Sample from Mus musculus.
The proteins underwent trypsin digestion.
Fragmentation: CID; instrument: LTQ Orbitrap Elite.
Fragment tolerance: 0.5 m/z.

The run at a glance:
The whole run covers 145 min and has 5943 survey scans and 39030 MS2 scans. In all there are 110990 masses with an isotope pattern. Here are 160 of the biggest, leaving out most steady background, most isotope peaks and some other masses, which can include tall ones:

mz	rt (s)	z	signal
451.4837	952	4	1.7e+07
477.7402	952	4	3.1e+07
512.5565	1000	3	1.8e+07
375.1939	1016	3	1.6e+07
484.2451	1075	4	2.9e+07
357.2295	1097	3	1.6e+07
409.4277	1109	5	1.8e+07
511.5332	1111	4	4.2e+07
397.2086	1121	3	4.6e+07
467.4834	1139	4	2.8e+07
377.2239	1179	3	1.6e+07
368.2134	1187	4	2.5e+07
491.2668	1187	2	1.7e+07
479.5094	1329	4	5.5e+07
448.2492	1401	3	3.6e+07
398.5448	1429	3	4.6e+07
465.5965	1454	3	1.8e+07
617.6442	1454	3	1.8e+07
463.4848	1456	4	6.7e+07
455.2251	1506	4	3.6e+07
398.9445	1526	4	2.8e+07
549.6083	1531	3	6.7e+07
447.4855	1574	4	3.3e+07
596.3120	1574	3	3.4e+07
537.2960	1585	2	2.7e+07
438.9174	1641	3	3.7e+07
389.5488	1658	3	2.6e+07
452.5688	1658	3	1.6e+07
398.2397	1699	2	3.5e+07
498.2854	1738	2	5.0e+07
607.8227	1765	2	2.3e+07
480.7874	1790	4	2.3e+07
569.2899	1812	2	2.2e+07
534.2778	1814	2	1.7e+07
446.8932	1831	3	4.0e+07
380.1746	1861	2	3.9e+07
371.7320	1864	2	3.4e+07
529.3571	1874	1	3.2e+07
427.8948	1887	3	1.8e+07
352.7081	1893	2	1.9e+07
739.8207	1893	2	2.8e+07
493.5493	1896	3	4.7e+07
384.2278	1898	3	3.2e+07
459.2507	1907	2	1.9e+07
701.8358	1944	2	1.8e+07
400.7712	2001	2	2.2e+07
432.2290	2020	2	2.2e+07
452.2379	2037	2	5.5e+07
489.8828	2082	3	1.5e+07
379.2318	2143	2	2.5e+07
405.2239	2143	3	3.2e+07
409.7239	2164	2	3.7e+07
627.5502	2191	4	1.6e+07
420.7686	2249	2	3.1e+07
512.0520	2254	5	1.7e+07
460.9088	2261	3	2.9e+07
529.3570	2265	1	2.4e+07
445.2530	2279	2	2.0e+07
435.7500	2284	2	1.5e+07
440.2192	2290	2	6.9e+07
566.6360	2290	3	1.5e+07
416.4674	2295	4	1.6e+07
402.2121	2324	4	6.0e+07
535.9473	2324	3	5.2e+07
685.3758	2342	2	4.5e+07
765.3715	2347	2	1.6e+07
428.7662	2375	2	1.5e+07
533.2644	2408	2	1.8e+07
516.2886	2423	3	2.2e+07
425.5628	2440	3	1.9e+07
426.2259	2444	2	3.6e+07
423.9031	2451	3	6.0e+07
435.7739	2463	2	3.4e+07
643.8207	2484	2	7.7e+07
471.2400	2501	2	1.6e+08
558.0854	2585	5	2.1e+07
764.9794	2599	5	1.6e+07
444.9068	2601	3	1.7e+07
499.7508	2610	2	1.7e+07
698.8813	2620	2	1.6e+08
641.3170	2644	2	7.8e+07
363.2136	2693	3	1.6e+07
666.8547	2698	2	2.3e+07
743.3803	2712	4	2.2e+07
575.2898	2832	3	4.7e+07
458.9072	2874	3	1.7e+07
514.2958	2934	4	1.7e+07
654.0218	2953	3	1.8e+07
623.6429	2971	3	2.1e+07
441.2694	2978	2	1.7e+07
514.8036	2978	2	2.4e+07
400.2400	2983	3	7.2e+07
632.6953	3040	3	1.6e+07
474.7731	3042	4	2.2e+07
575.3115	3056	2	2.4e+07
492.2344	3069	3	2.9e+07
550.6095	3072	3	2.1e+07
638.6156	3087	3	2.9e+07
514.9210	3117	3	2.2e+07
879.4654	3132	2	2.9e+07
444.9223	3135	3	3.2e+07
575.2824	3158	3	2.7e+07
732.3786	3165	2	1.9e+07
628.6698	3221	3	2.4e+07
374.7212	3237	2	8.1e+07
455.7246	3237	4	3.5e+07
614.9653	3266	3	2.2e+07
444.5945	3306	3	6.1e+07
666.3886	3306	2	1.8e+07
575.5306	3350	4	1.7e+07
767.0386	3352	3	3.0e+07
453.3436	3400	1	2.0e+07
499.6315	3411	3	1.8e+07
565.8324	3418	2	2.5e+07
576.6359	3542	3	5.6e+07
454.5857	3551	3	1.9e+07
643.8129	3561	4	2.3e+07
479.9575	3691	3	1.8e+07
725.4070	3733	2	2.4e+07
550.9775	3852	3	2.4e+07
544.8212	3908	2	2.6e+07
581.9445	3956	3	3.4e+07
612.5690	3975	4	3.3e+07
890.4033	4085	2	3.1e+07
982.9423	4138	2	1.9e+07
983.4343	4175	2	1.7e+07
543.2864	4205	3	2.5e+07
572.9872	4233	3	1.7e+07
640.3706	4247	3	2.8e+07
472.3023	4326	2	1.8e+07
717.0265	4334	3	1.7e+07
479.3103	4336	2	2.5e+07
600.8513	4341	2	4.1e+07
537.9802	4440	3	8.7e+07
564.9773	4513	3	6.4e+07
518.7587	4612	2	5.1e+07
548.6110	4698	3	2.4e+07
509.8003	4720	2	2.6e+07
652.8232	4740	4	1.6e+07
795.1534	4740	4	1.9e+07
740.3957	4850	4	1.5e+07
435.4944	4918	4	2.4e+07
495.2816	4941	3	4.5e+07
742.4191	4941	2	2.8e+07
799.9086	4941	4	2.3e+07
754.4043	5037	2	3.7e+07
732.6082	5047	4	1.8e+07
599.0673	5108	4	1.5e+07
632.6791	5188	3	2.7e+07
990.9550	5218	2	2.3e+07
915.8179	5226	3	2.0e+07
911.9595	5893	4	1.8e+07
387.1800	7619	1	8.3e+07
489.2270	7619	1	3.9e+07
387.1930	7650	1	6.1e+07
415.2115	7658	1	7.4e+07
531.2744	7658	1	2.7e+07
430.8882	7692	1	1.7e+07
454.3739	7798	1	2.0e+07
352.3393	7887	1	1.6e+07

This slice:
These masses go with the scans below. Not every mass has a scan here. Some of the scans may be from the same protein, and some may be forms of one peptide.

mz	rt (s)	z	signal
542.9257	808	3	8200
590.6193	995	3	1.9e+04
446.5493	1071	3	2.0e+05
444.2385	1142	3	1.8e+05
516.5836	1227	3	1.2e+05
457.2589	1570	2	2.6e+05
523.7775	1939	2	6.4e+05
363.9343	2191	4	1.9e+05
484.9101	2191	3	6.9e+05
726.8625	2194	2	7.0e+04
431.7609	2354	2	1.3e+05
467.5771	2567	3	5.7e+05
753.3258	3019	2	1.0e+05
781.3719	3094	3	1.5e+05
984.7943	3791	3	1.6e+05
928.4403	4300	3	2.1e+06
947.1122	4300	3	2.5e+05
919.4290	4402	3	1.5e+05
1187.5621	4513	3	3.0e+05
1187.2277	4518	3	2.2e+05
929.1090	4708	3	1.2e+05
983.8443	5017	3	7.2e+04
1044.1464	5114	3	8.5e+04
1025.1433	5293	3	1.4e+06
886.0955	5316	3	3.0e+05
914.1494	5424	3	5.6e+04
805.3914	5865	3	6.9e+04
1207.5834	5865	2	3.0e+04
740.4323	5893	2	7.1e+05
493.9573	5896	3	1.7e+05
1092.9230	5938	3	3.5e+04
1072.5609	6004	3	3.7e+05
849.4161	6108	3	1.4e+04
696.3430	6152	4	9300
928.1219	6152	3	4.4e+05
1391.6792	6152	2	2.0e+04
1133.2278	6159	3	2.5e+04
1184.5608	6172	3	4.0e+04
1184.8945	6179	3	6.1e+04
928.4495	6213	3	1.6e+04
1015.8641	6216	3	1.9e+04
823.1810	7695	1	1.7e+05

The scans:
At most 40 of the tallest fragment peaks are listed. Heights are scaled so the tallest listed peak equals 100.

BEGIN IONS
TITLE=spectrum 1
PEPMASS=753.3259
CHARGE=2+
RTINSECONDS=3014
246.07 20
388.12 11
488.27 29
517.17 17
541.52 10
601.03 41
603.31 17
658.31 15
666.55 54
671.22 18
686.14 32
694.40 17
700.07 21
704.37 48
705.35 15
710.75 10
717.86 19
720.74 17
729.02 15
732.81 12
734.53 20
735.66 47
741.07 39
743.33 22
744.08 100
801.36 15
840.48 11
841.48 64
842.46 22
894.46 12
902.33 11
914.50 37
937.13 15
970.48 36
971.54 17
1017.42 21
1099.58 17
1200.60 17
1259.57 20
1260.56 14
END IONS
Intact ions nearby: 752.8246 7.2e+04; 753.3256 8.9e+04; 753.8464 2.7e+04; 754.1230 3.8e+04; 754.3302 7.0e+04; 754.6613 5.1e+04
Best match: (carb)-MMTEEHTDLEAR - 0.85
Identified fragments: y(2) +AR 246.07; y(4) +LE 488.27; y(5) +D 603.31; y(6) +T 704.37; y(7) +H 841.48; y(8) +E 970.48; y(9) +E 1099.58; y(10) +T 1200.60; y(10)++ 601.03; y(11)++ or b(11)++ 666.55; precursor-H2O++ 744.08; y(6) M+1 705.35; y(7) M+1 842.46; y(8) M+1 971.54

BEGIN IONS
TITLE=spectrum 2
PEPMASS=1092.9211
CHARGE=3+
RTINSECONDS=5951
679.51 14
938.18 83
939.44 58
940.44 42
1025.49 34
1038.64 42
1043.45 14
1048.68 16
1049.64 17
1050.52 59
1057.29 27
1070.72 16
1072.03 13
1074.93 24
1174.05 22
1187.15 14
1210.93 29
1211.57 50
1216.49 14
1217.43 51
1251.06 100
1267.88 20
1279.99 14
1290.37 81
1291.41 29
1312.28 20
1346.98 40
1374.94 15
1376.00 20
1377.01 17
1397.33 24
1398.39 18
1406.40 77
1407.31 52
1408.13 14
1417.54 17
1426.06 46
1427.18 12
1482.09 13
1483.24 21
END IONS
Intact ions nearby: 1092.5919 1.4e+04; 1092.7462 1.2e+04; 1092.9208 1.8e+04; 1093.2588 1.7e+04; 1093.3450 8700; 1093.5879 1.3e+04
Best match: ALQLGTLFSPAEALKVGVVDEVVPEDQVHSK as its M+1 isotope - 0.75; or ALQLGTLFSPAEALKVGVVDEVVPEDQ(deam)VHSK - 0.05
A deamidated peptide is hard to tell from a heavier isotope of the unmodified one.
Identified fragments (first sequence): y(8) 939.44; y(9) +V 1038.64; y(23)++ 1216.49; y(24)++ +F 1290.37; y(25)++ +L 1346.98; y(26)++ +T 1397.33; y(27)++ +G 1426.06; b(7)-H2O 679.51; y(8) M+1 940.44

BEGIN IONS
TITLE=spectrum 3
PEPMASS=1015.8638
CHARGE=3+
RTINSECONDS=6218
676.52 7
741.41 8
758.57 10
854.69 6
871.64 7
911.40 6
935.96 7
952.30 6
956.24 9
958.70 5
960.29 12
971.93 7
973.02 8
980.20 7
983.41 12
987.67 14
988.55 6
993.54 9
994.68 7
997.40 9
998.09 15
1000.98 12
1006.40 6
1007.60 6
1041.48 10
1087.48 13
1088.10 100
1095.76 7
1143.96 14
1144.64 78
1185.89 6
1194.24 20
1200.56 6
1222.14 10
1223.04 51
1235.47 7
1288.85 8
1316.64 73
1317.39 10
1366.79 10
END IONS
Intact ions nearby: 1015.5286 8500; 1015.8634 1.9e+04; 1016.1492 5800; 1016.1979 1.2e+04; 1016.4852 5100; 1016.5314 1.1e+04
Best match: SNLVGMGVIPLEYLPGETADSLGLTGRER as its M+1 isotope - 0.60
Identified fragments: y(20)++ 1087.48; y(21)++ +I 1143.96; y(23)++ +GV 1222.14; y(25)++ +GM 1316.64; b(8) 758.57; b(9) +I 871.64; b(18)++ 935.96; b(8)-NH3 741.41

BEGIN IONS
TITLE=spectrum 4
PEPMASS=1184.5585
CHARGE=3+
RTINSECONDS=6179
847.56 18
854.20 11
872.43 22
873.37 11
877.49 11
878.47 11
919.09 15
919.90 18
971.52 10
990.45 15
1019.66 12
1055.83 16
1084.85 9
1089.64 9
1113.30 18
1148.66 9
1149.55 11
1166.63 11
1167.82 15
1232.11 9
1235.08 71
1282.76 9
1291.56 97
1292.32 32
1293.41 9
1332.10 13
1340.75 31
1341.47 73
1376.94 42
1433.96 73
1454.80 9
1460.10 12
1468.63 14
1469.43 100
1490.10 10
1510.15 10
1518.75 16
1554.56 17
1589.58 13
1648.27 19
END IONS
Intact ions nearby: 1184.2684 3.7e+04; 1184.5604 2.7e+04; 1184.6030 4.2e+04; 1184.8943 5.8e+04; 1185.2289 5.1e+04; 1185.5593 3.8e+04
Best match: (cam)-AEGSDVANAVLDGADC(cam)IMLSGETAKGDYPLEAVR - 0.25; or AE(cam)GSDVANAVLDGADC(cam)IMLSGETAKGDYPLEAVR - 0.05; or AEGSD(cam)VANAVLDGADC(cam)IMLSGETAKGDYPLEAVR - 0.05
The site of the modification is ambiguous.
Identified fragments (first sequence): y(7) 847.56; y(9) +GD 1019.66; y(17)++ 919.09; y(19)++ +C(cam)I 1055.83; y(20)++ +D 1113.30; y(21)++ +A 1148.66; y(24)++ +LDG 1291.56; y(25)++ +V 1340.75; y(28)++ +ANA 1468.63; y(32)++ 1648.27; b(9) 872.43; b(10) +V 971.52; b(23)++ 1167.82; b(9) M+1 873.37

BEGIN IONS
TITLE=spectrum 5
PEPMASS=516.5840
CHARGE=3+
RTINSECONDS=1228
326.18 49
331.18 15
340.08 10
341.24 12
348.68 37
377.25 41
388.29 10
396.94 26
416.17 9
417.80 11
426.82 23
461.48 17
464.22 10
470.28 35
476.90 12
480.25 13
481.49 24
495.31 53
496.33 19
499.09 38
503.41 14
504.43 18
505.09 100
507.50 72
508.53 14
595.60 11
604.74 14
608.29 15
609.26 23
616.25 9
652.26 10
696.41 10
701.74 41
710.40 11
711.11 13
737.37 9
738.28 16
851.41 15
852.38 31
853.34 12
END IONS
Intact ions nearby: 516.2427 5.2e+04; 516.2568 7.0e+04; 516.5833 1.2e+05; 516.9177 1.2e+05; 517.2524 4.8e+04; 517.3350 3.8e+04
Best match: KVLGNPSNEEM(ox)N(deam)AK - 0.95
Identified fragments: y(4) 480.25; y(5) +E 609.26; y(6) +E 738.28; y(7) +N 852.38; y(7)++ 426.82; y(11)++ 604.74; y(13)++ +VL 710.40; b(3) +KVL 341.24; b(7) 696.41; b(7)++ 348.68; b(11)++ 608.29; b(13)++ +N(deam)A 701.74; b(5)-NH3 495.31; b(8)-H2O++ 396.94; y(8)++ or b(9)++ 470.28; b(5)-NH3 M+1 496.33; y(7) M+1 853.34

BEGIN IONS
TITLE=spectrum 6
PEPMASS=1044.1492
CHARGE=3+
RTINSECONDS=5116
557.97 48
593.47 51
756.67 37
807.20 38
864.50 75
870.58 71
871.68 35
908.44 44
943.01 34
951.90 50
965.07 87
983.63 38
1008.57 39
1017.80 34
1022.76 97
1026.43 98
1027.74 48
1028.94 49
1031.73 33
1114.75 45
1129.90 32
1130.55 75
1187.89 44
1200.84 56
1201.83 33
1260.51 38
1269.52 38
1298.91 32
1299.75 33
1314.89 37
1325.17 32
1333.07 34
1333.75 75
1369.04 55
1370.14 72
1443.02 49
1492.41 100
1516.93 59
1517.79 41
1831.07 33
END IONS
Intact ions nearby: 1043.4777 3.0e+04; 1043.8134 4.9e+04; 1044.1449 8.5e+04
Best match: no reliable match

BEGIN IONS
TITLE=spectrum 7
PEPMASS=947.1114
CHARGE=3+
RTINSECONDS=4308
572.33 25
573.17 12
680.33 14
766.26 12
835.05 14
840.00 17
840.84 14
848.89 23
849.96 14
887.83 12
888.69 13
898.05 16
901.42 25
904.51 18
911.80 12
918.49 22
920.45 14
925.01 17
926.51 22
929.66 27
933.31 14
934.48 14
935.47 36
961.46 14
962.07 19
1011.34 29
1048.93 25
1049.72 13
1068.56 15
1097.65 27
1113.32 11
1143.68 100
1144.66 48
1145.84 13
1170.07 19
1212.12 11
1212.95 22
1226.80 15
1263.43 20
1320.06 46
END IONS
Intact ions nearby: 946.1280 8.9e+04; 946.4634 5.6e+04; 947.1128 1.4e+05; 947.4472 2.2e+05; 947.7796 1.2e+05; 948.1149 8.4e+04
Best match: (cam)-GSNTC(cam)ELVFEDC(cam)KVPAANVLSQESK - 0.30
Identified fragments: y(8) 904.51; y(11) +PAA 1143.68; y(11)++ 572.33; y(14)++ +C(cam)KV 766.26; y(17)++ +FED 961.46; y(18)++ +V 1011.34; y(21)++ +C(cam)EL 1212.12; y(23)++ +NT 1320.06; b(8) 918.49; b(14)++ 848.89; b(16)++ +PA 933.31; b(8)-NH3 901.42; b(14)-H2O++ 840.00; y(11) M+1 1144.66

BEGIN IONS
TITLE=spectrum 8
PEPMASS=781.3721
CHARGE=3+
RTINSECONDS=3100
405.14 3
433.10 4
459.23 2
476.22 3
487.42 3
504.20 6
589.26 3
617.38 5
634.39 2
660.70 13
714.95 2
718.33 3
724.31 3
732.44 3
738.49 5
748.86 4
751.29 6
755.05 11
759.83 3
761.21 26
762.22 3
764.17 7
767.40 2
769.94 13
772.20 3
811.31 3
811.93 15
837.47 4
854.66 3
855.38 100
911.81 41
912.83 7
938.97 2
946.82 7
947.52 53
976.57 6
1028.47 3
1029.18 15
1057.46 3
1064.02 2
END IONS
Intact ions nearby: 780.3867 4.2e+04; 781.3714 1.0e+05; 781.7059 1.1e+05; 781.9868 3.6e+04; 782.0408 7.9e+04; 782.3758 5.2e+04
Best match: NNGYAISTPTSEQ(deam)YRGDGIAAR - 0.45; or NN(deam)GYAISTPTSEQYRGDGIAAR - 0.30
The site of the modification is ambiguous.
Identified fragments (first sequence): y(5) 487.42; y(14)++ 761.21; y(15)++ +T 811.93; y(16)++ +S 855.38; y(17)++ +I 911.81; y(18)++ +A 947.52; y(19)++ +Y 1029.18; y(20)++ +G 1057.46

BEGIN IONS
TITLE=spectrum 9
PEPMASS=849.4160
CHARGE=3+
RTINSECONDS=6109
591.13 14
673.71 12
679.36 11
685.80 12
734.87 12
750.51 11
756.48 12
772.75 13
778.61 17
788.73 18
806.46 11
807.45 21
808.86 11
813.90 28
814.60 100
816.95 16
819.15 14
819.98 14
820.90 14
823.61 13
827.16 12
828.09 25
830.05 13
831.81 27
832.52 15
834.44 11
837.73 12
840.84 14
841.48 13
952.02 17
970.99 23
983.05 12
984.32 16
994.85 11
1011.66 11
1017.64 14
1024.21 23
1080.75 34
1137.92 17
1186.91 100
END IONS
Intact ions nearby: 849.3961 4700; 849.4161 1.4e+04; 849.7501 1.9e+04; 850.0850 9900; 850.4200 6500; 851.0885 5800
Best match: no peptide assigned

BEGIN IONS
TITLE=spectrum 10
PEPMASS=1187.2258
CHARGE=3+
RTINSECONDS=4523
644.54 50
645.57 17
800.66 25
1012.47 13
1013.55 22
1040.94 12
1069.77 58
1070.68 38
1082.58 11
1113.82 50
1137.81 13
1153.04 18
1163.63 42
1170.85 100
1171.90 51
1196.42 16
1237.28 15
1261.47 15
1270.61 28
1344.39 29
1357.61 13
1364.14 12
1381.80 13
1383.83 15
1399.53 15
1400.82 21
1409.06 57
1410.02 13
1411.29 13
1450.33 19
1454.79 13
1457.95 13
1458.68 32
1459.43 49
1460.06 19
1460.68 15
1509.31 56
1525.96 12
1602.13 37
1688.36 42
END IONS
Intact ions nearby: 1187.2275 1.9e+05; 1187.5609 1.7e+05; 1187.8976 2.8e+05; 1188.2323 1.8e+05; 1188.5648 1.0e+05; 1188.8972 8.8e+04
Best match: SVGDGETVEFDVVEGEKGAEAANVTGPDGVPVEGSR - 0.90
Identified fragments: y(6) 644.54; y(8) +GV 800.66; y(11) +GPD 1069.77; y(12) +T 1170.85; y(14) +NV 1383.83; y(15) +A 1454.79; y(16) +A 1525.96; y(23)++ 1113.82; y(26)++ +DVV 1270.61; y(29)++ +VEF 1457.95; y(26)-H2O++ 1261.47; y(28)-H2O++ 1399.53; b(25)-H2O++ 1237.28; y(10) or y(21)-NH3++ 1012.47; y(6) M+1 645.57; y(11) M+1 1070.68; y(12) M+1 1171.90

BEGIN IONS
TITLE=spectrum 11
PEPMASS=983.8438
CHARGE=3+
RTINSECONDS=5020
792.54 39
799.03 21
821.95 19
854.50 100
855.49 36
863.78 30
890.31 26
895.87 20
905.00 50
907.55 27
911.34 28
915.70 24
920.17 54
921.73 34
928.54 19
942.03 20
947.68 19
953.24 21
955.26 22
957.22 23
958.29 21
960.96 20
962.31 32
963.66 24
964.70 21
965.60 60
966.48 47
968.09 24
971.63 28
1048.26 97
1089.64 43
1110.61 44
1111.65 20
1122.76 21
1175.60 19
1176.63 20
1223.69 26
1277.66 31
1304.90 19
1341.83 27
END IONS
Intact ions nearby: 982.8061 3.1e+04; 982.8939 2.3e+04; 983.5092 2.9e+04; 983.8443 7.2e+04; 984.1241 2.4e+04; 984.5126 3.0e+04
Best match: GEPGAGSPVKGC(cam)TGDLLEIQQPVDLAALR as its M+1 isotope - 0.60
Identified fragments: y(8) 854.50; y(10) +QQ 1110.61; y(11) +I 1223.69; y(25)++ 1304.90; y(27)+++ +PG 921.73; b(17)++ 799.03; b(18)++ +E 863.78; b(19)++ +I 920.17; b(21)++ +QQ 1048.26; y(8) M+1 855.49; y(10) M+1 1111.65

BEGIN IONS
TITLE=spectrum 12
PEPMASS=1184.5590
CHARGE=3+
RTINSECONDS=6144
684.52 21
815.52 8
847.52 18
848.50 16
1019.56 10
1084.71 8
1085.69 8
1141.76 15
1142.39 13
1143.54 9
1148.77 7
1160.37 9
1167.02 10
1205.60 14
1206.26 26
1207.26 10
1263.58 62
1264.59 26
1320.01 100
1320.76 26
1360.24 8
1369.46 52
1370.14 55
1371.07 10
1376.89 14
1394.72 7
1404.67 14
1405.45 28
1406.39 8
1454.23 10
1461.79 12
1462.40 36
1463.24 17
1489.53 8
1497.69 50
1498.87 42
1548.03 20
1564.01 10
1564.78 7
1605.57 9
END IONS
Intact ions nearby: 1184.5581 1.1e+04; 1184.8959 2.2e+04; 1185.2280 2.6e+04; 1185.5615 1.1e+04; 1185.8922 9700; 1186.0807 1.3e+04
Best match: AEGSDVANAVLDGADC(cam)IMLSGETAK(cam)GDYPLEAVR - 0.25; or AEGSDVANAVLDGADC(cam)IMLSGETAKGD(cam)YPLEAVR - 0.05
The site of the modification is ambiguous.
Identified fragments (first sequence): y(6) 684.52; y(7) +Y 847.52; y(9) +GD 1019.56; y(12) +TAK(cam) 1376.89; y(20)++ 1141.76; y(22)++ +GA 1205.60; y(23)++ +D 1263.58; y(24)++ +L 1320.01; y(25)++ +V 1369.46; y(26)++ +A 1404.67; y(27)++ +N 1461.79; y(28)++ +A 1497.69; b(9) 815.52; b(12) +VLD 1142.39; y(25)-H2O++ 1360.24; b(12) M+1 1143.54

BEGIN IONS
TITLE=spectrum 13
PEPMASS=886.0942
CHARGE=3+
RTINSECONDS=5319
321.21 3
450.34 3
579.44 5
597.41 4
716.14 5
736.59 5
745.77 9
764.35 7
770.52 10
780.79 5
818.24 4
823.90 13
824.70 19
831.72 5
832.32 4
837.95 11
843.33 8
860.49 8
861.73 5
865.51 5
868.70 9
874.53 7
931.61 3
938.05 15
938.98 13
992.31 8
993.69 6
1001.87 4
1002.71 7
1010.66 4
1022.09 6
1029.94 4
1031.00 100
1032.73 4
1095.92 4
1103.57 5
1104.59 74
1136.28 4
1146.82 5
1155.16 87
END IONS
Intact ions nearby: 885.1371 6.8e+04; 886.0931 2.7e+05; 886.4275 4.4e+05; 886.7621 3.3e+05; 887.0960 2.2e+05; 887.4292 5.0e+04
Best match: GAGYTFGQDISETFNHAN(deam)GLTLVSR - 0.40
Identified fragments: y(8) 860.49; y(9) +A 931.61; y(13)++ 716.14; y(15)++ +SE 823.90; y(17)++ +DI 938.05; y(19)++ +GQ 1031.00; y(21)+++ +TF 770.52; b(5) 450.34; b(6) +F 597.41

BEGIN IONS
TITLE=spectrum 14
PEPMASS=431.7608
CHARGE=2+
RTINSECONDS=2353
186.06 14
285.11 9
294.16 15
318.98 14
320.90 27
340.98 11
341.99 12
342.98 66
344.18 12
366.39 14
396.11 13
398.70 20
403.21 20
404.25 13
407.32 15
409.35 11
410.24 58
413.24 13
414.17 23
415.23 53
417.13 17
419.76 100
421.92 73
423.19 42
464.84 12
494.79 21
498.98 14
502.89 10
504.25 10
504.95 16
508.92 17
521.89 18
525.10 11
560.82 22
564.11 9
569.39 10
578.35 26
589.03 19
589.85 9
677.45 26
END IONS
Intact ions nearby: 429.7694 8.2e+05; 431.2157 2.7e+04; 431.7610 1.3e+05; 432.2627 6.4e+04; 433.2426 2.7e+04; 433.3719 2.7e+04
Best match: ANVK(carb)IFK - 0.40
Identified fragments: y(2) +FK 294.16; y(3) +I 407.32; y(4) +K(carb) 578.35; y(5) +V 677.45; b(2) +AN 186.06; b(3) +V 285.11; b(5) +K(carb)I 569.39

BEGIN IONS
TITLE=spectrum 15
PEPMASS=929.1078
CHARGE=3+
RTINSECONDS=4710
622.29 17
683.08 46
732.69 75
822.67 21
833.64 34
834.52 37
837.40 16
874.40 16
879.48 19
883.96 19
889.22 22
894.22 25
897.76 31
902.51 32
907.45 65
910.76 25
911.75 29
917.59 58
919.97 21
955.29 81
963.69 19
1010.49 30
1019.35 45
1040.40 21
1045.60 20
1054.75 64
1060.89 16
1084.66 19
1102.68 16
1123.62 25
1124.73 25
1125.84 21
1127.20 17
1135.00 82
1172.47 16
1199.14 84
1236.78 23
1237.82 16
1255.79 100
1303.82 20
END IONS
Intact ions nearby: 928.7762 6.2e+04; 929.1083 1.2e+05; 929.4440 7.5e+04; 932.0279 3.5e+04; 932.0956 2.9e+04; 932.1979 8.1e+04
Best match: QFLEC(cam)AQN(deam)QSDVKLC(cam)EGFNEVLR - 0.45; or QFLEC(cam)AQNQ(deam)SDVKLC(cam)EGFNEVLR - 0.30; or QFLEC(cam)AQ(deam)NQSDVKLC(cam)EGFNEVLR - 0.05
The site of the modification is ambiguous.
Identified fragments (first sequence): y(7) 834.52; y(8) +E 963.69; y(9) +C(cam) 1123.62; y(10) +L 1236.78; y(11)++ +K 683.08; y(12)++ +V 732.69; y(14)++ +SD 833.64; y(15)++ +Q 897.76; y(16)++ +N(deam) 955.29; y(17)++ +Q 1019.35; y(18)++ +A 1054.75; y(19)++ +C(cam) 1135.00; y(20)++ +E 1199.14; y(21)++ +L 1255.79; y(18)-H2O++ 1045.60; b(9)-H2O 1102.68; y(10) M+1 1237.82

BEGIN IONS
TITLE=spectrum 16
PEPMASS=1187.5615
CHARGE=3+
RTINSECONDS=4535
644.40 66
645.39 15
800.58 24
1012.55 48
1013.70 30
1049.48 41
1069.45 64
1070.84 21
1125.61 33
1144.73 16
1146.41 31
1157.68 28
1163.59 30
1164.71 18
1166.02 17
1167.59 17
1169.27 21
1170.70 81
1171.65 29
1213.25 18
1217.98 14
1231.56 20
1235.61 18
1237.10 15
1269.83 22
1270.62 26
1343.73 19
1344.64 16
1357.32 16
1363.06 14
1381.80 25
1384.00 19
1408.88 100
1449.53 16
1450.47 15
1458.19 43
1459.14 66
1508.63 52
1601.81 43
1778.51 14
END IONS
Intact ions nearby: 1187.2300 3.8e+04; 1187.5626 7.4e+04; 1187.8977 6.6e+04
Best match: SVGDGETVEFDVVEGEKGAEAAN(deam)VTGPDGVPVEGSR - 0.40
Identified fragments: y(6) 644.40; y(8) +GV 800.58; y(10) +PD 1012.55; y(11) +G 1069.45; y(12) +T 1170.70; y(13) +V 1269.83; y(24)++ 1163.59; y(25)++ +V 1213.25; y(26)++ +D 1270.62; y(28)++ +EF 1408.88; y(29)++ +V 1458.19; y(30)++ +T 1508.63; y(32)++ +GE 1601.81; y(34)+++ +GD 1125.61; b(12) 1235.61; b(23)++ 1146.41; b(30)++ 1459.14; y(22)++ or y(31)+++ 1049.48; y(6) M+1 645.39; y(10) M+1 1013.70; y(12) M+1 1171.65

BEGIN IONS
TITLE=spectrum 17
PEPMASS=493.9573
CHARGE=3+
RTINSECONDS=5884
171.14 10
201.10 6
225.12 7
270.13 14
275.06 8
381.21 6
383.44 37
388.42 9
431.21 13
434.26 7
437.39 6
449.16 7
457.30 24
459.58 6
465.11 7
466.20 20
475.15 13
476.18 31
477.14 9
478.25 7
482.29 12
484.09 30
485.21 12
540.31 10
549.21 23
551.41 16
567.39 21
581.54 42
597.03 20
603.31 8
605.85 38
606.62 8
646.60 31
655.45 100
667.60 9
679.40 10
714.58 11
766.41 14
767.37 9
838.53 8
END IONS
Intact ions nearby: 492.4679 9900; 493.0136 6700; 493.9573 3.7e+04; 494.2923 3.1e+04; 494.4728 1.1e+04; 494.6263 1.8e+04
Best match: GLVLIAFSQYLQK - 0.99
Identified fragments: y(2) +QK 275.06; y(3) +L 388.42; y(4) +Y 551.41; y(5) +Q 679.40; y(6) +S 766.41; y(7)++ +F 457.30; y(10)++ +LIA 605.85; y(11)++ +V 655.45; b(2) +GL 171.14; b(3) +V 270.13; b(6) +LIA 567.39; b(7) +F 714.58; b(11)++ 603.31; b(12)++ +Q 667.60; y(9)-H2O++ 540.31; y(10)-H2O++ 597.03; y(11)-H2O++ 646.60; b(4) or y(6)++ 383.44; y(6) M+1 767.37

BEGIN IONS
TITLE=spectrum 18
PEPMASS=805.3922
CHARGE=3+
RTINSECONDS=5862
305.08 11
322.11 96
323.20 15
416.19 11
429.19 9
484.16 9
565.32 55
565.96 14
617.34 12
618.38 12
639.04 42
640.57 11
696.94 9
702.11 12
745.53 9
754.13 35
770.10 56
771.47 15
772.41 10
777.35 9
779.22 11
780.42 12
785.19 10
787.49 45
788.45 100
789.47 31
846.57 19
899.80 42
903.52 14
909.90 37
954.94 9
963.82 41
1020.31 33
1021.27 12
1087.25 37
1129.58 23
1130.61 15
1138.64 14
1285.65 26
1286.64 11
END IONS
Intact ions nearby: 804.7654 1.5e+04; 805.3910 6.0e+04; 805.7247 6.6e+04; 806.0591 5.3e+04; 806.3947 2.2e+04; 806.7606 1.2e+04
Best match: DFLLGAYQTEFPEGPTEQLMK - 0.90
Identified fragments: y(7) 846.57; y(8) +G 903.52; y(10) +PE 1129.58; y(10)++ 565.32; y(11)++ +F 639.04; y(13)++ +TE 754.13; y(15)++ +YQ 899.80; y(17)++ +GA 963.82; y(18)++ +L 1020.31; b(6) 617.34; b(7) +Y 780.42; b(10) +QTE 1138.64; b(11) +F 1285.65; b(14)++ +PEG 785.19; y(17)-NH3++ or y(17)-H2O++ 954.94; y(10) M+1 1130.61; b(11) M+1 1286.64

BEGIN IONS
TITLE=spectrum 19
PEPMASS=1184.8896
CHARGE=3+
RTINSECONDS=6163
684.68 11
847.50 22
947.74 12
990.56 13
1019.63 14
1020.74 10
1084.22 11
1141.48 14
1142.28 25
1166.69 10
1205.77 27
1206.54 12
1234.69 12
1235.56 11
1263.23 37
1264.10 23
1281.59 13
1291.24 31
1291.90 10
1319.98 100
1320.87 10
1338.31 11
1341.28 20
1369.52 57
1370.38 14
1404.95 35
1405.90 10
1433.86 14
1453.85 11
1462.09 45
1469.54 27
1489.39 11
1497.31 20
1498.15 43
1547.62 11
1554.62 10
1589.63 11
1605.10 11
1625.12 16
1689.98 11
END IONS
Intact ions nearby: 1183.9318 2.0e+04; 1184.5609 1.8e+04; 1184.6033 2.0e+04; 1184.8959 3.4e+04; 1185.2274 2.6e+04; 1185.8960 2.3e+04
Best match: AEGSDVANAVLDGADC(cam)IMLSGETAK(cm)GDYPLEAVR - 0.35
Identified fragments: y(6) 684.68; y(7) +Y 847.50; y(9) +GD 1019.63; y(10) +K(cm) 1205.77; y(20)++ 1142.28; y(23)++ +DGA 1263.23; y(24)++ +L 1319.98; y(25)++ +V 1369.52; y(26)++ +A 1404.95; y(27)++ +N 1462.09; y(28)++ +A 1498.15; y(29)++ +V 1547.62; b(33)++ 1689.98; y(30)++ or b(31)++ 1605.10; y(9) M+1 1020.74

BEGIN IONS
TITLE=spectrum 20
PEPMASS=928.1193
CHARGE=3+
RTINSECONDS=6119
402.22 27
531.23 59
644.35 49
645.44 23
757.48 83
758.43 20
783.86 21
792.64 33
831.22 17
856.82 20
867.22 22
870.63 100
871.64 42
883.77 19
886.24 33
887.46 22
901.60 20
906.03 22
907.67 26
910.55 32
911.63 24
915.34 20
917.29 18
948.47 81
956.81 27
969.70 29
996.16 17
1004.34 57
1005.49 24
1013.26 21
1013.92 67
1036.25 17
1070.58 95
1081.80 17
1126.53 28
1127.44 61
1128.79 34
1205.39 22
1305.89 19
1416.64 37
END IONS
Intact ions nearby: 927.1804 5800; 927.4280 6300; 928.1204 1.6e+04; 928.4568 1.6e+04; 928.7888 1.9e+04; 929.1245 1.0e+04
Best match: DC(cam)VGPEVENAC(cam)ANPAAGTVILLENLR - 0.90
Identified fragments: y(3) +NLR 402.22; y(4) +E 531.23; y(5) +L 644.35; y(7) +IL 870.63; y(8) +V 969.70; y(9) +T 1070.58; b(8) 886.24; b(13) 1416.64; b(15)++ +PA 792.64; b(18)++ +AGT 907.67; b(19)++ +V 956.81; b(22)++ +ILL 1126.53; b(15)-H2O++ 783.86; y(6) or b(14)++ 757.48; b(17)++ or y(16)++ 856.82; b(20)++ or y(19)++ 1013.26; y(21)++ or y(10) 1127.44; y(5) M+1 645.44; y(7) M+1 871.64

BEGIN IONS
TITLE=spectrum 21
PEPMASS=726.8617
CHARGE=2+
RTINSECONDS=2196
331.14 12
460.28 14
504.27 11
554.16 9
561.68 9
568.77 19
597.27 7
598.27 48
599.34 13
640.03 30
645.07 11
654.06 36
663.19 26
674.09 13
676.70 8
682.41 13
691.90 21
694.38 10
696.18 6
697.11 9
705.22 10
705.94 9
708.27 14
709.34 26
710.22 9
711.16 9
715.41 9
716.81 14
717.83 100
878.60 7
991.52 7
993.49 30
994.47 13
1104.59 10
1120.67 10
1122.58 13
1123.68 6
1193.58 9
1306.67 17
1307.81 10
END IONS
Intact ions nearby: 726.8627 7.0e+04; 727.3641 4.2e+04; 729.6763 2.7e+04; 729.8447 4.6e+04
Best match: AMDEKRFDEAIK - 0.99
Identified fragments: y(3) +AIK 331.14; y(4) +E 460.28; b(8) 993.49; b(9) +E 1122.58; b(10) +A 1193.58; b(10)++ 597.27; b(11) +I 1306.67; b(11)++ 654.06; y(11)-H2O++ 682.41; b(9)-H2O 1104.59; precursor-H2O++ 717.83; b(8) M+1 994.47; b(9) M+1 1123.68; b(11) M+1 1307.81

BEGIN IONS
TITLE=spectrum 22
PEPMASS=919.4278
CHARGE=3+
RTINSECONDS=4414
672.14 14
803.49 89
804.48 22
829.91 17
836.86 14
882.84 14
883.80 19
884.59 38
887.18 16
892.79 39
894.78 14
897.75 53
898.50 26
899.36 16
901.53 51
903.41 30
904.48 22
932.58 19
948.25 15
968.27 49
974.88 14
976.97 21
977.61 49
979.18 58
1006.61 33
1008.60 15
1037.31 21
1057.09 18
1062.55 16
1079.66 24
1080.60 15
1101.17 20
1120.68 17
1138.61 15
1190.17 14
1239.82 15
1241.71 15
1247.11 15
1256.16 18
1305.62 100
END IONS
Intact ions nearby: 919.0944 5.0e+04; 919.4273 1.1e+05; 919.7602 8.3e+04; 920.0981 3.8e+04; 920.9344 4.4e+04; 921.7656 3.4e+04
Best match: AYHEQLSVAEITSSC(cam)FEPNSQMVK as its M+1 isotope - 0.80; or AYHEQ(deam)LSVAEITSSC(cam)FEPNSQMVK - 0.05
A deamidated peptide is hard to tell from a heavier isotope of the unmodified one.
Identified fragments (first sequence): y(7) 803.49; y(8) +E 932.58; y(9) +F 1079.66; y(10) +C(cam) 1239.82; b(11) 1241.71; b(12)++ +T 672.14; b(17)++ 976.97; b(21)++ 1190.17; y(9)-NH3 1062.55; b(17)-H2O++ 968.27; y(7) M+1 804.48; y(9) M+1 1080.60

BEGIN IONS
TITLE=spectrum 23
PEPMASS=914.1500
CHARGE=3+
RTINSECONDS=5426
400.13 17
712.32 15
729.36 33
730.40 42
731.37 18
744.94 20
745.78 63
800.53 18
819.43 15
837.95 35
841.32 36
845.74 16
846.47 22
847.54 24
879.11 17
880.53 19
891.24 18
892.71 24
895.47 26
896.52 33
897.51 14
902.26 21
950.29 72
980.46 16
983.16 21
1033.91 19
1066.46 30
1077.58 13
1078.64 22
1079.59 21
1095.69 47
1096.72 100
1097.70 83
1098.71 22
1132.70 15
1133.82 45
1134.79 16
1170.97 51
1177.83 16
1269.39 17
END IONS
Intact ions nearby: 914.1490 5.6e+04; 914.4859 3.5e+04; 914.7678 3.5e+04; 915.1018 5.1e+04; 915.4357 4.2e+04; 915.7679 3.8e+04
Best match: AGQRESVLPGAPGSGLESSLAEVFPVGK as its M+1 isotope - 0.90
Identified fragments: y(4) 400.13; y(8) 846.47; y(11) +SSL 1133.82; y(20)++ 950.29; b(8) 841.32; b(11) +PGA 1066.46; b(18)++ 847.54; b(19)++ +S 891.24; b(21)++ +LA 983.16; b(23)++ +EV 1096.72; b(24)++ +F 1170.97; b(16)-H2O++ 730.40; y(11) M+1 1134.79

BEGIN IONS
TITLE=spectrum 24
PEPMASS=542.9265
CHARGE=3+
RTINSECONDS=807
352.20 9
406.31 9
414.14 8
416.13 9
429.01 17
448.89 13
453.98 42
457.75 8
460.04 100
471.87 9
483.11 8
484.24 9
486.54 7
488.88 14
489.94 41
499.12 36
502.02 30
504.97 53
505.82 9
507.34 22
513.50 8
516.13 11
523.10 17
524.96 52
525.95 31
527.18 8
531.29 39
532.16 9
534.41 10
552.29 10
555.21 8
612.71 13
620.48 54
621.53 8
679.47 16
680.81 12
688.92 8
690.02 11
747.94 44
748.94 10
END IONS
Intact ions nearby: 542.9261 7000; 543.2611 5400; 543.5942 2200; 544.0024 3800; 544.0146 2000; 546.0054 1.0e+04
Best match: YSHHVASHRPQGHN - 0.99
Identified fragments: y(5) 552.29; y(11)++ 620.48; y(12)++ +H 688.92; b(12)++ 679.47; b(13)++ +H 747.94; b(13)+++ 499.12; b(8)++ or y(12)+++ 460.04

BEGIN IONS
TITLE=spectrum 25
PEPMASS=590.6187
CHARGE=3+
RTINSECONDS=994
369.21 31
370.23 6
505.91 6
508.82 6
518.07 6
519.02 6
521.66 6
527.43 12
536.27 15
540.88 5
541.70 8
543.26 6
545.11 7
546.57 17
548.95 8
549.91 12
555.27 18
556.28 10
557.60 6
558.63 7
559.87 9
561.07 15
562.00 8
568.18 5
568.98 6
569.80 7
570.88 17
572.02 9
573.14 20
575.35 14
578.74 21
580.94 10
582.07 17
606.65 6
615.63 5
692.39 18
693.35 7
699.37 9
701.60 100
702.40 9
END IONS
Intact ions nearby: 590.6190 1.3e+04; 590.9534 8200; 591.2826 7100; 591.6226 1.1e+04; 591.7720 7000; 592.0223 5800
Best match: no confident match

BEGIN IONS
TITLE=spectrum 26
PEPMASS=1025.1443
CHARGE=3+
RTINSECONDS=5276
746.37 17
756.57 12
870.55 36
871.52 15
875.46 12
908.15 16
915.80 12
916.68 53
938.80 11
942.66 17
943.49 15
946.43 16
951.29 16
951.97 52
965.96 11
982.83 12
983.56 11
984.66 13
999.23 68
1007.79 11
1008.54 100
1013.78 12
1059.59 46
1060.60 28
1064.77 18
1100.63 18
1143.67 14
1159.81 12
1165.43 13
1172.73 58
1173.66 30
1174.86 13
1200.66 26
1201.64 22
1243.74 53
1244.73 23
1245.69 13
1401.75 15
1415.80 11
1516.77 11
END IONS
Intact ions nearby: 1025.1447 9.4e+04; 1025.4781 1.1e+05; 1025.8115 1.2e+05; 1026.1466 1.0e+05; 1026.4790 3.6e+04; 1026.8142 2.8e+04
Best match: MKEEEVEALLAGQEDSNGC(cam)INYEAFVK - 0.99
Identified fragments: y(6) 756.57; y(7) +N 870.55; y(8) +I 983.56; y(9) +C(cam) 1143.67; y(10) +G 1200.66; y(12) +SN 1401.75; y(13) +D 1516.77; y(19)++ 1064.77; b(6) 746.37; b(7) +E 875.46; b(8) +A 946.43; b(9) +L 1059.59; b(10) +L 1172.73; b(11) +A 1243.74; b(18)++ 965.96; b(21)++ +C(cam)IN 1159.81; y(17)-H2O++ 942.66; y(18)-H2O++ 999.23; y(7) M+1 871.52; b(9) M+1 1060.60; b(10) M+1 1173.66; y(10) M+1 1201.64; b(11) M+1 1244.73

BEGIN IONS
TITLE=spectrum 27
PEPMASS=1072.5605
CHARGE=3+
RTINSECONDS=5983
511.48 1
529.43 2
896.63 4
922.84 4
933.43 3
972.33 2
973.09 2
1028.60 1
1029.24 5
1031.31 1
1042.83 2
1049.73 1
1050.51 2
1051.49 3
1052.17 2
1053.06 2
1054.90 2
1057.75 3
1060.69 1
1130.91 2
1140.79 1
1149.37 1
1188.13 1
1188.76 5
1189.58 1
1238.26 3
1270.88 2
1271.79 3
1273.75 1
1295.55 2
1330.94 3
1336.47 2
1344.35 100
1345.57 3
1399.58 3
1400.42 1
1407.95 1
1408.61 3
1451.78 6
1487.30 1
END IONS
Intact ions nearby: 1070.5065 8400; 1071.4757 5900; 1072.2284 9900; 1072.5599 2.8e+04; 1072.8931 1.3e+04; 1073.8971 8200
Best match: ELASQPDVDGFLVGGASLK(cm)PEFVDIINAKQ - 0.30; or ELASQPDVDGFLVGGASLKPEFVDIINAK(cm)Q - 0.05
The site of the modification is ambiguous.
Identified fragments (first sequence): y(17)++ 922.84; y(19)++ +LV 1029.24; y(22)++ +DGF 1188.76; y(23)++ +V 1238.26; y(25)++ +PD 1344.35; y(25)+++ 896.63; y(26)++ +Q 1408.61; y(27)++ +S 1451.78

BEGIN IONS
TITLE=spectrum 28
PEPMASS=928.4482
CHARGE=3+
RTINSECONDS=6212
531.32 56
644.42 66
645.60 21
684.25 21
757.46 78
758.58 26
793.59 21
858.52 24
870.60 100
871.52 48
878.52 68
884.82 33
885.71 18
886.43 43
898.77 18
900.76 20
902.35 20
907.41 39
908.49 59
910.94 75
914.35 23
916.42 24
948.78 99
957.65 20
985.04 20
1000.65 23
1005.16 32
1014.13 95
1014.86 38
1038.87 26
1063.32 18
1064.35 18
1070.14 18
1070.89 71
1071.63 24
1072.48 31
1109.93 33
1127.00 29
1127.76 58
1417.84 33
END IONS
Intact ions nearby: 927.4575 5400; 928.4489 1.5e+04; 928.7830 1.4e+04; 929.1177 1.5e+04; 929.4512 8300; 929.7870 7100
Best match: DC(cam)VGPEVENAC(cam)AN(deam)PAAGTVILLENLR - 0.40; or DC(cam)VGPEVEN(deam)AC(cam)ANPAAGTVILLENLR - 0.30
The site of the modification is ambiguous.
Identified fragments (first sequence): y(4) 531.32; y(5) +L 644.42; y(7) +IL 870.60; y(10) +GTV 1127.76; y(13)++ +PAA 684.25; b(8) 886.43; b(10) +NA 1071.63; b(15)++ 793.59; b(19)++ 957.65; b(22)++ +ILL 1127.00; a(8) 858.52; y(6) or b(7) 757.46; b(20)-H2O++ or y(19)-H2O++ 1005.16; b(20)++ or y(19)++ 1014.13; b(21)++ or y(9) 1070.89; y(5) M+1 645.60; y(7) M+1 871.52

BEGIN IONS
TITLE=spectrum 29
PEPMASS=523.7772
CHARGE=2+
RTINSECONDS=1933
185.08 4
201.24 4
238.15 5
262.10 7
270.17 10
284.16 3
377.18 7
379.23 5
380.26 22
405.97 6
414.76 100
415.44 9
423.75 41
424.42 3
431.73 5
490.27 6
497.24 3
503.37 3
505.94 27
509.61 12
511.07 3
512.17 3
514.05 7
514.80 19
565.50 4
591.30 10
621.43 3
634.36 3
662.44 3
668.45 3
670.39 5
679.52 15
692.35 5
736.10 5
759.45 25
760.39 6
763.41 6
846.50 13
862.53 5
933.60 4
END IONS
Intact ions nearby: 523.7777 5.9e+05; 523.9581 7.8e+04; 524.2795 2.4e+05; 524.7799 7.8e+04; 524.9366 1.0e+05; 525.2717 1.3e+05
Best match: GLLEKEDSR - 0.90
Identified fragments: y(2) +SR 262.10; y(3) +D 377.18; y(4) +E 505.94; y(5) +K 634.36; y(6) +E 763.41; b(3) +GLL 284.16; b(6) +EKE 670.39; precursor-H2O++ 514.80

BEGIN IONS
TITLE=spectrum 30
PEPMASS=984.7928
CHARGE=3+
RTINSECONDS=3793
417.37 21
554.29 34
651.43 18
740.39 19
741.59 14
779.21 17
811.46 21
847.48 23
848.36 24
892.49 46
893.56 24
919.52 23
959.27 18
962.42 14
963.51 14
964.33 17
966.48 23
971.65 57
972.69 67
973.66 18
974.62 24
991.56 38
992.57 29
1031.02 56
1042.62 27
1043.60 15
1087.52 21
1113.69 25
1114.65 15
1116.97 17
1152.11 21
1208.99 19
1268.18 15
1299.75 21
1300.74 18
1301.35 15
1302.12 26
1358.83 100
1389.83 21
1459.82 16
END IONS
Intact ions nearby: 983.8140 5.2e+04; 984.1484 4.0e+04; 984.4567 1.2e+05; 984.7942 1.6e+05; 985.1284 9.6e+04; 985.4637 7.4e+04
Best match: HVNGQDQIVPGLYAC(cam)GEAAC(cam)ASVHGANR as its M+1 isotope - 0.60
Identified fragments: y(4) 417.37; y(5) +H 554.29; y(7) +SV 740.39; y(8) +A 811.46; y(9) +C(cam) 971.65; y(10) +A 1042.62; y(11) +A 1113.69; y(13) +GE 1299.75; y(14) +C(cam) 1459.82; y(16)++ +YA 847.48; y(23)++ 1208.99; y(25)++ +GQ 1301.35; b(6) 651.43; b(8) +QI 892.49; b(9) +V 991.56; b(24)++ 1268.18; b(9)-NH3 974.62; b(8) M+1 893.56; b(9) M+1 992.57; y(10) M+1 1043.60; y(11) M+1 1114.65; y(13) M+1 1300.74

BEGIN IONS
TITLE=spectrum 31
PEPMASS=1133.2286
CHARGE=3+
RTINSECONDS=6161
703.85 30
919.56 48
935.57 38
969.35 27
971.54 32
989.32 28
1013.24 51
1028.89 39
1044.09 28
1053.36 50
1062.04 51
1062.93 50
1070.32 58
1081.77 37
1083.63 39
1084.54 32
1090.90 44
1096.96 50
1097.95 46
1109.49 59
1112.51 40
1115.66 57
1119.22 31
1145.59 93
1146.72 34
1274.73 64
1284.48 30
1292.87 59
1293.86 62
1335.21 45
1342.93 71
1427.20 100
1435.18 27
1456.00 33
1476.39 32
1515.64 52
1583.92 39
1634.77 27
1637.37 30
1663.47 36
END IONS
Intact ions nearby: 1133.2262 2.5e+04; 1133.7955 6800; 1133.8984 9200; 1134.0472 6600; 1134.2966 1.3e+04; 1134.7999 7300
Best match: SEEALALPRDFLLGAYQTEFPEGPTEQLM(ox)K as its M+1 isotope - 0.75
Identified fragments: y(8) 919.56; y(10) +PE 1145.59; y(11) +F 1292.87; y(17)++ 971.54; y(22)++ 1293.86; b(13) 1456.00; b(15) +GA 1583.92; b(19)++ 1053.36; b(19)-H2O++ 1044.09; y(10) M+1 1146.72

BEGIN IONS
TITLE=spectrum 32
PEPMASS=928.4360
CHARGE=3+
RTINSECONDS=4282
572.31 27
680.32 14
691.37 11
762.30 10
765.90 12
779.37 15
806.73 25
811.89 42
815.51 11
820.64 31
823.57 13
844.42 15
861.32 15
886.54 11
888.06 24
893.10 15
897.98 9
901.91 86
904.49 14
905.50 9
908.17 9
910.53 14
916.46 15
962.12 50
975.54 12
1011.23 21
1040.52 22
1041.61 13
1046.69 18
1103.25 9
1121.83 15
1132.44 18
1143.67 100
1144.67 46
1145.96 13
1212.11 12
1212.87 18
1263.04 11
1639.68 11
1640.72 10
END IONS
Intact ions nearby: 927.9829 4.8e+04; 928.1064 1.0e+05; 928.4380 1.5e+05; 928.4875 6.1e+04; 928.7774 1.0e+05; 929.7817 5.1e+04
Best match: not identified

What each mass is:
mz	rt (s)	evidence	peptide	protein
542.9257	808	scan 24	YSHHVASHRPQGHN	Hrc
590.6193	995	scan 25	unknown	-
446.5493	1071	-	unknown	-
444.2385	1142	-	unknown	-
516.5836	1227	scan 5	KVLGNPSNEEM(ox)N(deam)AK	Myl1
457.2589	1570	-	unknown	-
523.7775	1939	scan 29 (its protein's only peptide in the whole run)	GLLEKEDSR	Krt40 (or a close relative) (rests on one peptide)
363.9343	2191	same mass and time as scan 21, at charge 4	AMDEKRFDEAIK	Pfkm
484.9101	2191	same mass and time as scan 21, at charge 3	AMDEKRFDEAIK	Pfkm
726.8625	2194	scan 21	AMDEKRFDEAIK	Pfkm
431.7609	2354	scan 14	ANVK(carb)IFK (only a guess)	Mdh1, if the peptide is right
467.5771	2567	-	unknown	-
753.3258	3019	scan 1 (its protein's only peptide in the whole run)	(carb)-MMTEEHTDLEAR	Cav3 (rests on one peptide)
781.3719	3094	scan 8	NNGYAISTPTSEQ(deam)YRGDGIAAR (only a guess)	Bckdha, if the peptide is right
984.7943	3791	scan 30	HVNGQDQIVPGLYAC(cam)GEAAC(cam)ASVHGANR as its M+1 isotope (uncertain)	Sdha, if the peptide is right
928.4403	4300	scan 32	unknown	-
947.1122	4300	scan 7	(cam)-GSNTC(cam)ELVFEDC(cam)KVPAANVLSQESK (only a guess)	Ivd, if the peptide is right
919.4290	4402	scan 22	AYHEQLSVAEITSSC(cam)FEPNSQMVK as its M+1 isotope (uncertain)	Tuba8
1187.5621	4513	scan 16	SVGDGETVEFDVVEGEKGAEAAN(deam)VTGPDGVPVEGSR (only a guess)	Ybx3, if the peptide is right
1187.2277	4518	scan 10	SVGDGETVEFDVVEGEKGAEAANVTGPDGVPVEGSR	Ybx3
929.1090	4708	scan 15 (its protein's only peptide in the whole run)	QFLEC(cam)AQN(deam)QSDVKLC(cam)EGFNEVLR (only a guess)	Chchd2, if the peptide is right (rests on one peptide)
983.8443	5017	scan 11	GEPGAGSPVKGC(cam)TGDLLEIQQPVDLAALR as its M+1 isotope (uncertain)	Oplah, if the peptide is right
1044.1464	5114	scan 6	unknown	-
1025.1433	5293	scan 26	MKEEEVEALLAGQEDSNGC(cam)INYEAFVK	Myl1
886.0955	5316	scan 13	GAGYTFGQDISETFNHAN(deam)GLTLVSR (only a guess)	Ppp2ca (or a close relative), if the peptide is right
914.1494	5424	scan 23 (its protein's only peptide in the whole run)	AGQRESVLPGAPGSGLESSLAEVFPVGK as its M+1 isotope	Tigar (rests on one peptide)
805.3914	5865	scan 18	DFLLGAYQTEFPEGPTEQLMK	Ephx2
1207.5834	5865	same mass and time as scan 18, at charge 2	DFLLGAYQTEFPEGPTEQLMK	Ephx2
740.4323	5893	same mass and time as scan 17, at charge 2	GLVLIAFSQYLQK	Alb
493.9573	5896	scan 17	GLVLIAFSQYLQK	Alb
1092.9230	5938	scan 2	ALQLGTLFSPAEALKVGVVDEVVPEDQVHSK as its M+1 isotope (uncertain)	Eci1, if the peptide is right
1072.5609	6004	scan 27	ELASQPDVDGFLVGGASLK(cm)PEFVDIINAKQ (only a guess)	Tpi1, if the peptide is right
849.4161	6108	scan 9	unknown	-
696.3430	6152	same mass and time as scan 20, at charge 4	DC(cam)VGPEVENAC(cam)ANPAAGTVILLENLR	Pgk1
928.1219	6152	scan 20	DC(cam)VGPEVENAC(cam)ANPAAGTVILLENLR	Pgk1
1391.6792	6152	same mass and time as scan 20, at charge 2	DC(cam)VGPEVENAC(cam)ANPAAGTVILLENLR	Pgk1
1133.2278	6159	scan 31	SEEALALPRDFLLGAYQTEFPEGPTEQLM(ox)K as its M+1 isotope (uncertain)	Ephx2, if the peptide is right
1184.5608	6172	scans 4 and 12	AEGSDVANAVLDGADC(cam)IMLSGETAK(cam)GDYPLEAVR (only a guess)	Pkm, if the peptide is right
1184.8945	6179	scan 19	AEGSDVANAVLDGADC(cam)IMLSGETAK(cm)GDYPLEAVR (only a guess)	Pkm, if the peptide is right
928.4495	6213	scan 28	DC(cam)VGPEVENAC(cam)AN(deam)PAAGTVILLENLR (only a guess)	Pgk1, if the peptide is right
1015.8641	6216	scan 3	SNLVGMGVIPLEYLPGETADSLGLTGRER as its M+1 isotope (uncertain)	Aco1, if the peptide is right
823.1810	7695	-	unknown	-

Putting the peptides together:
- Scans 5 and 26: 2 peptides of Myosin light chain 1/3, skeletal muscle isoform (Myl1, P05977). These scans cover residues 87-100 and 157-183 of its 188 residues.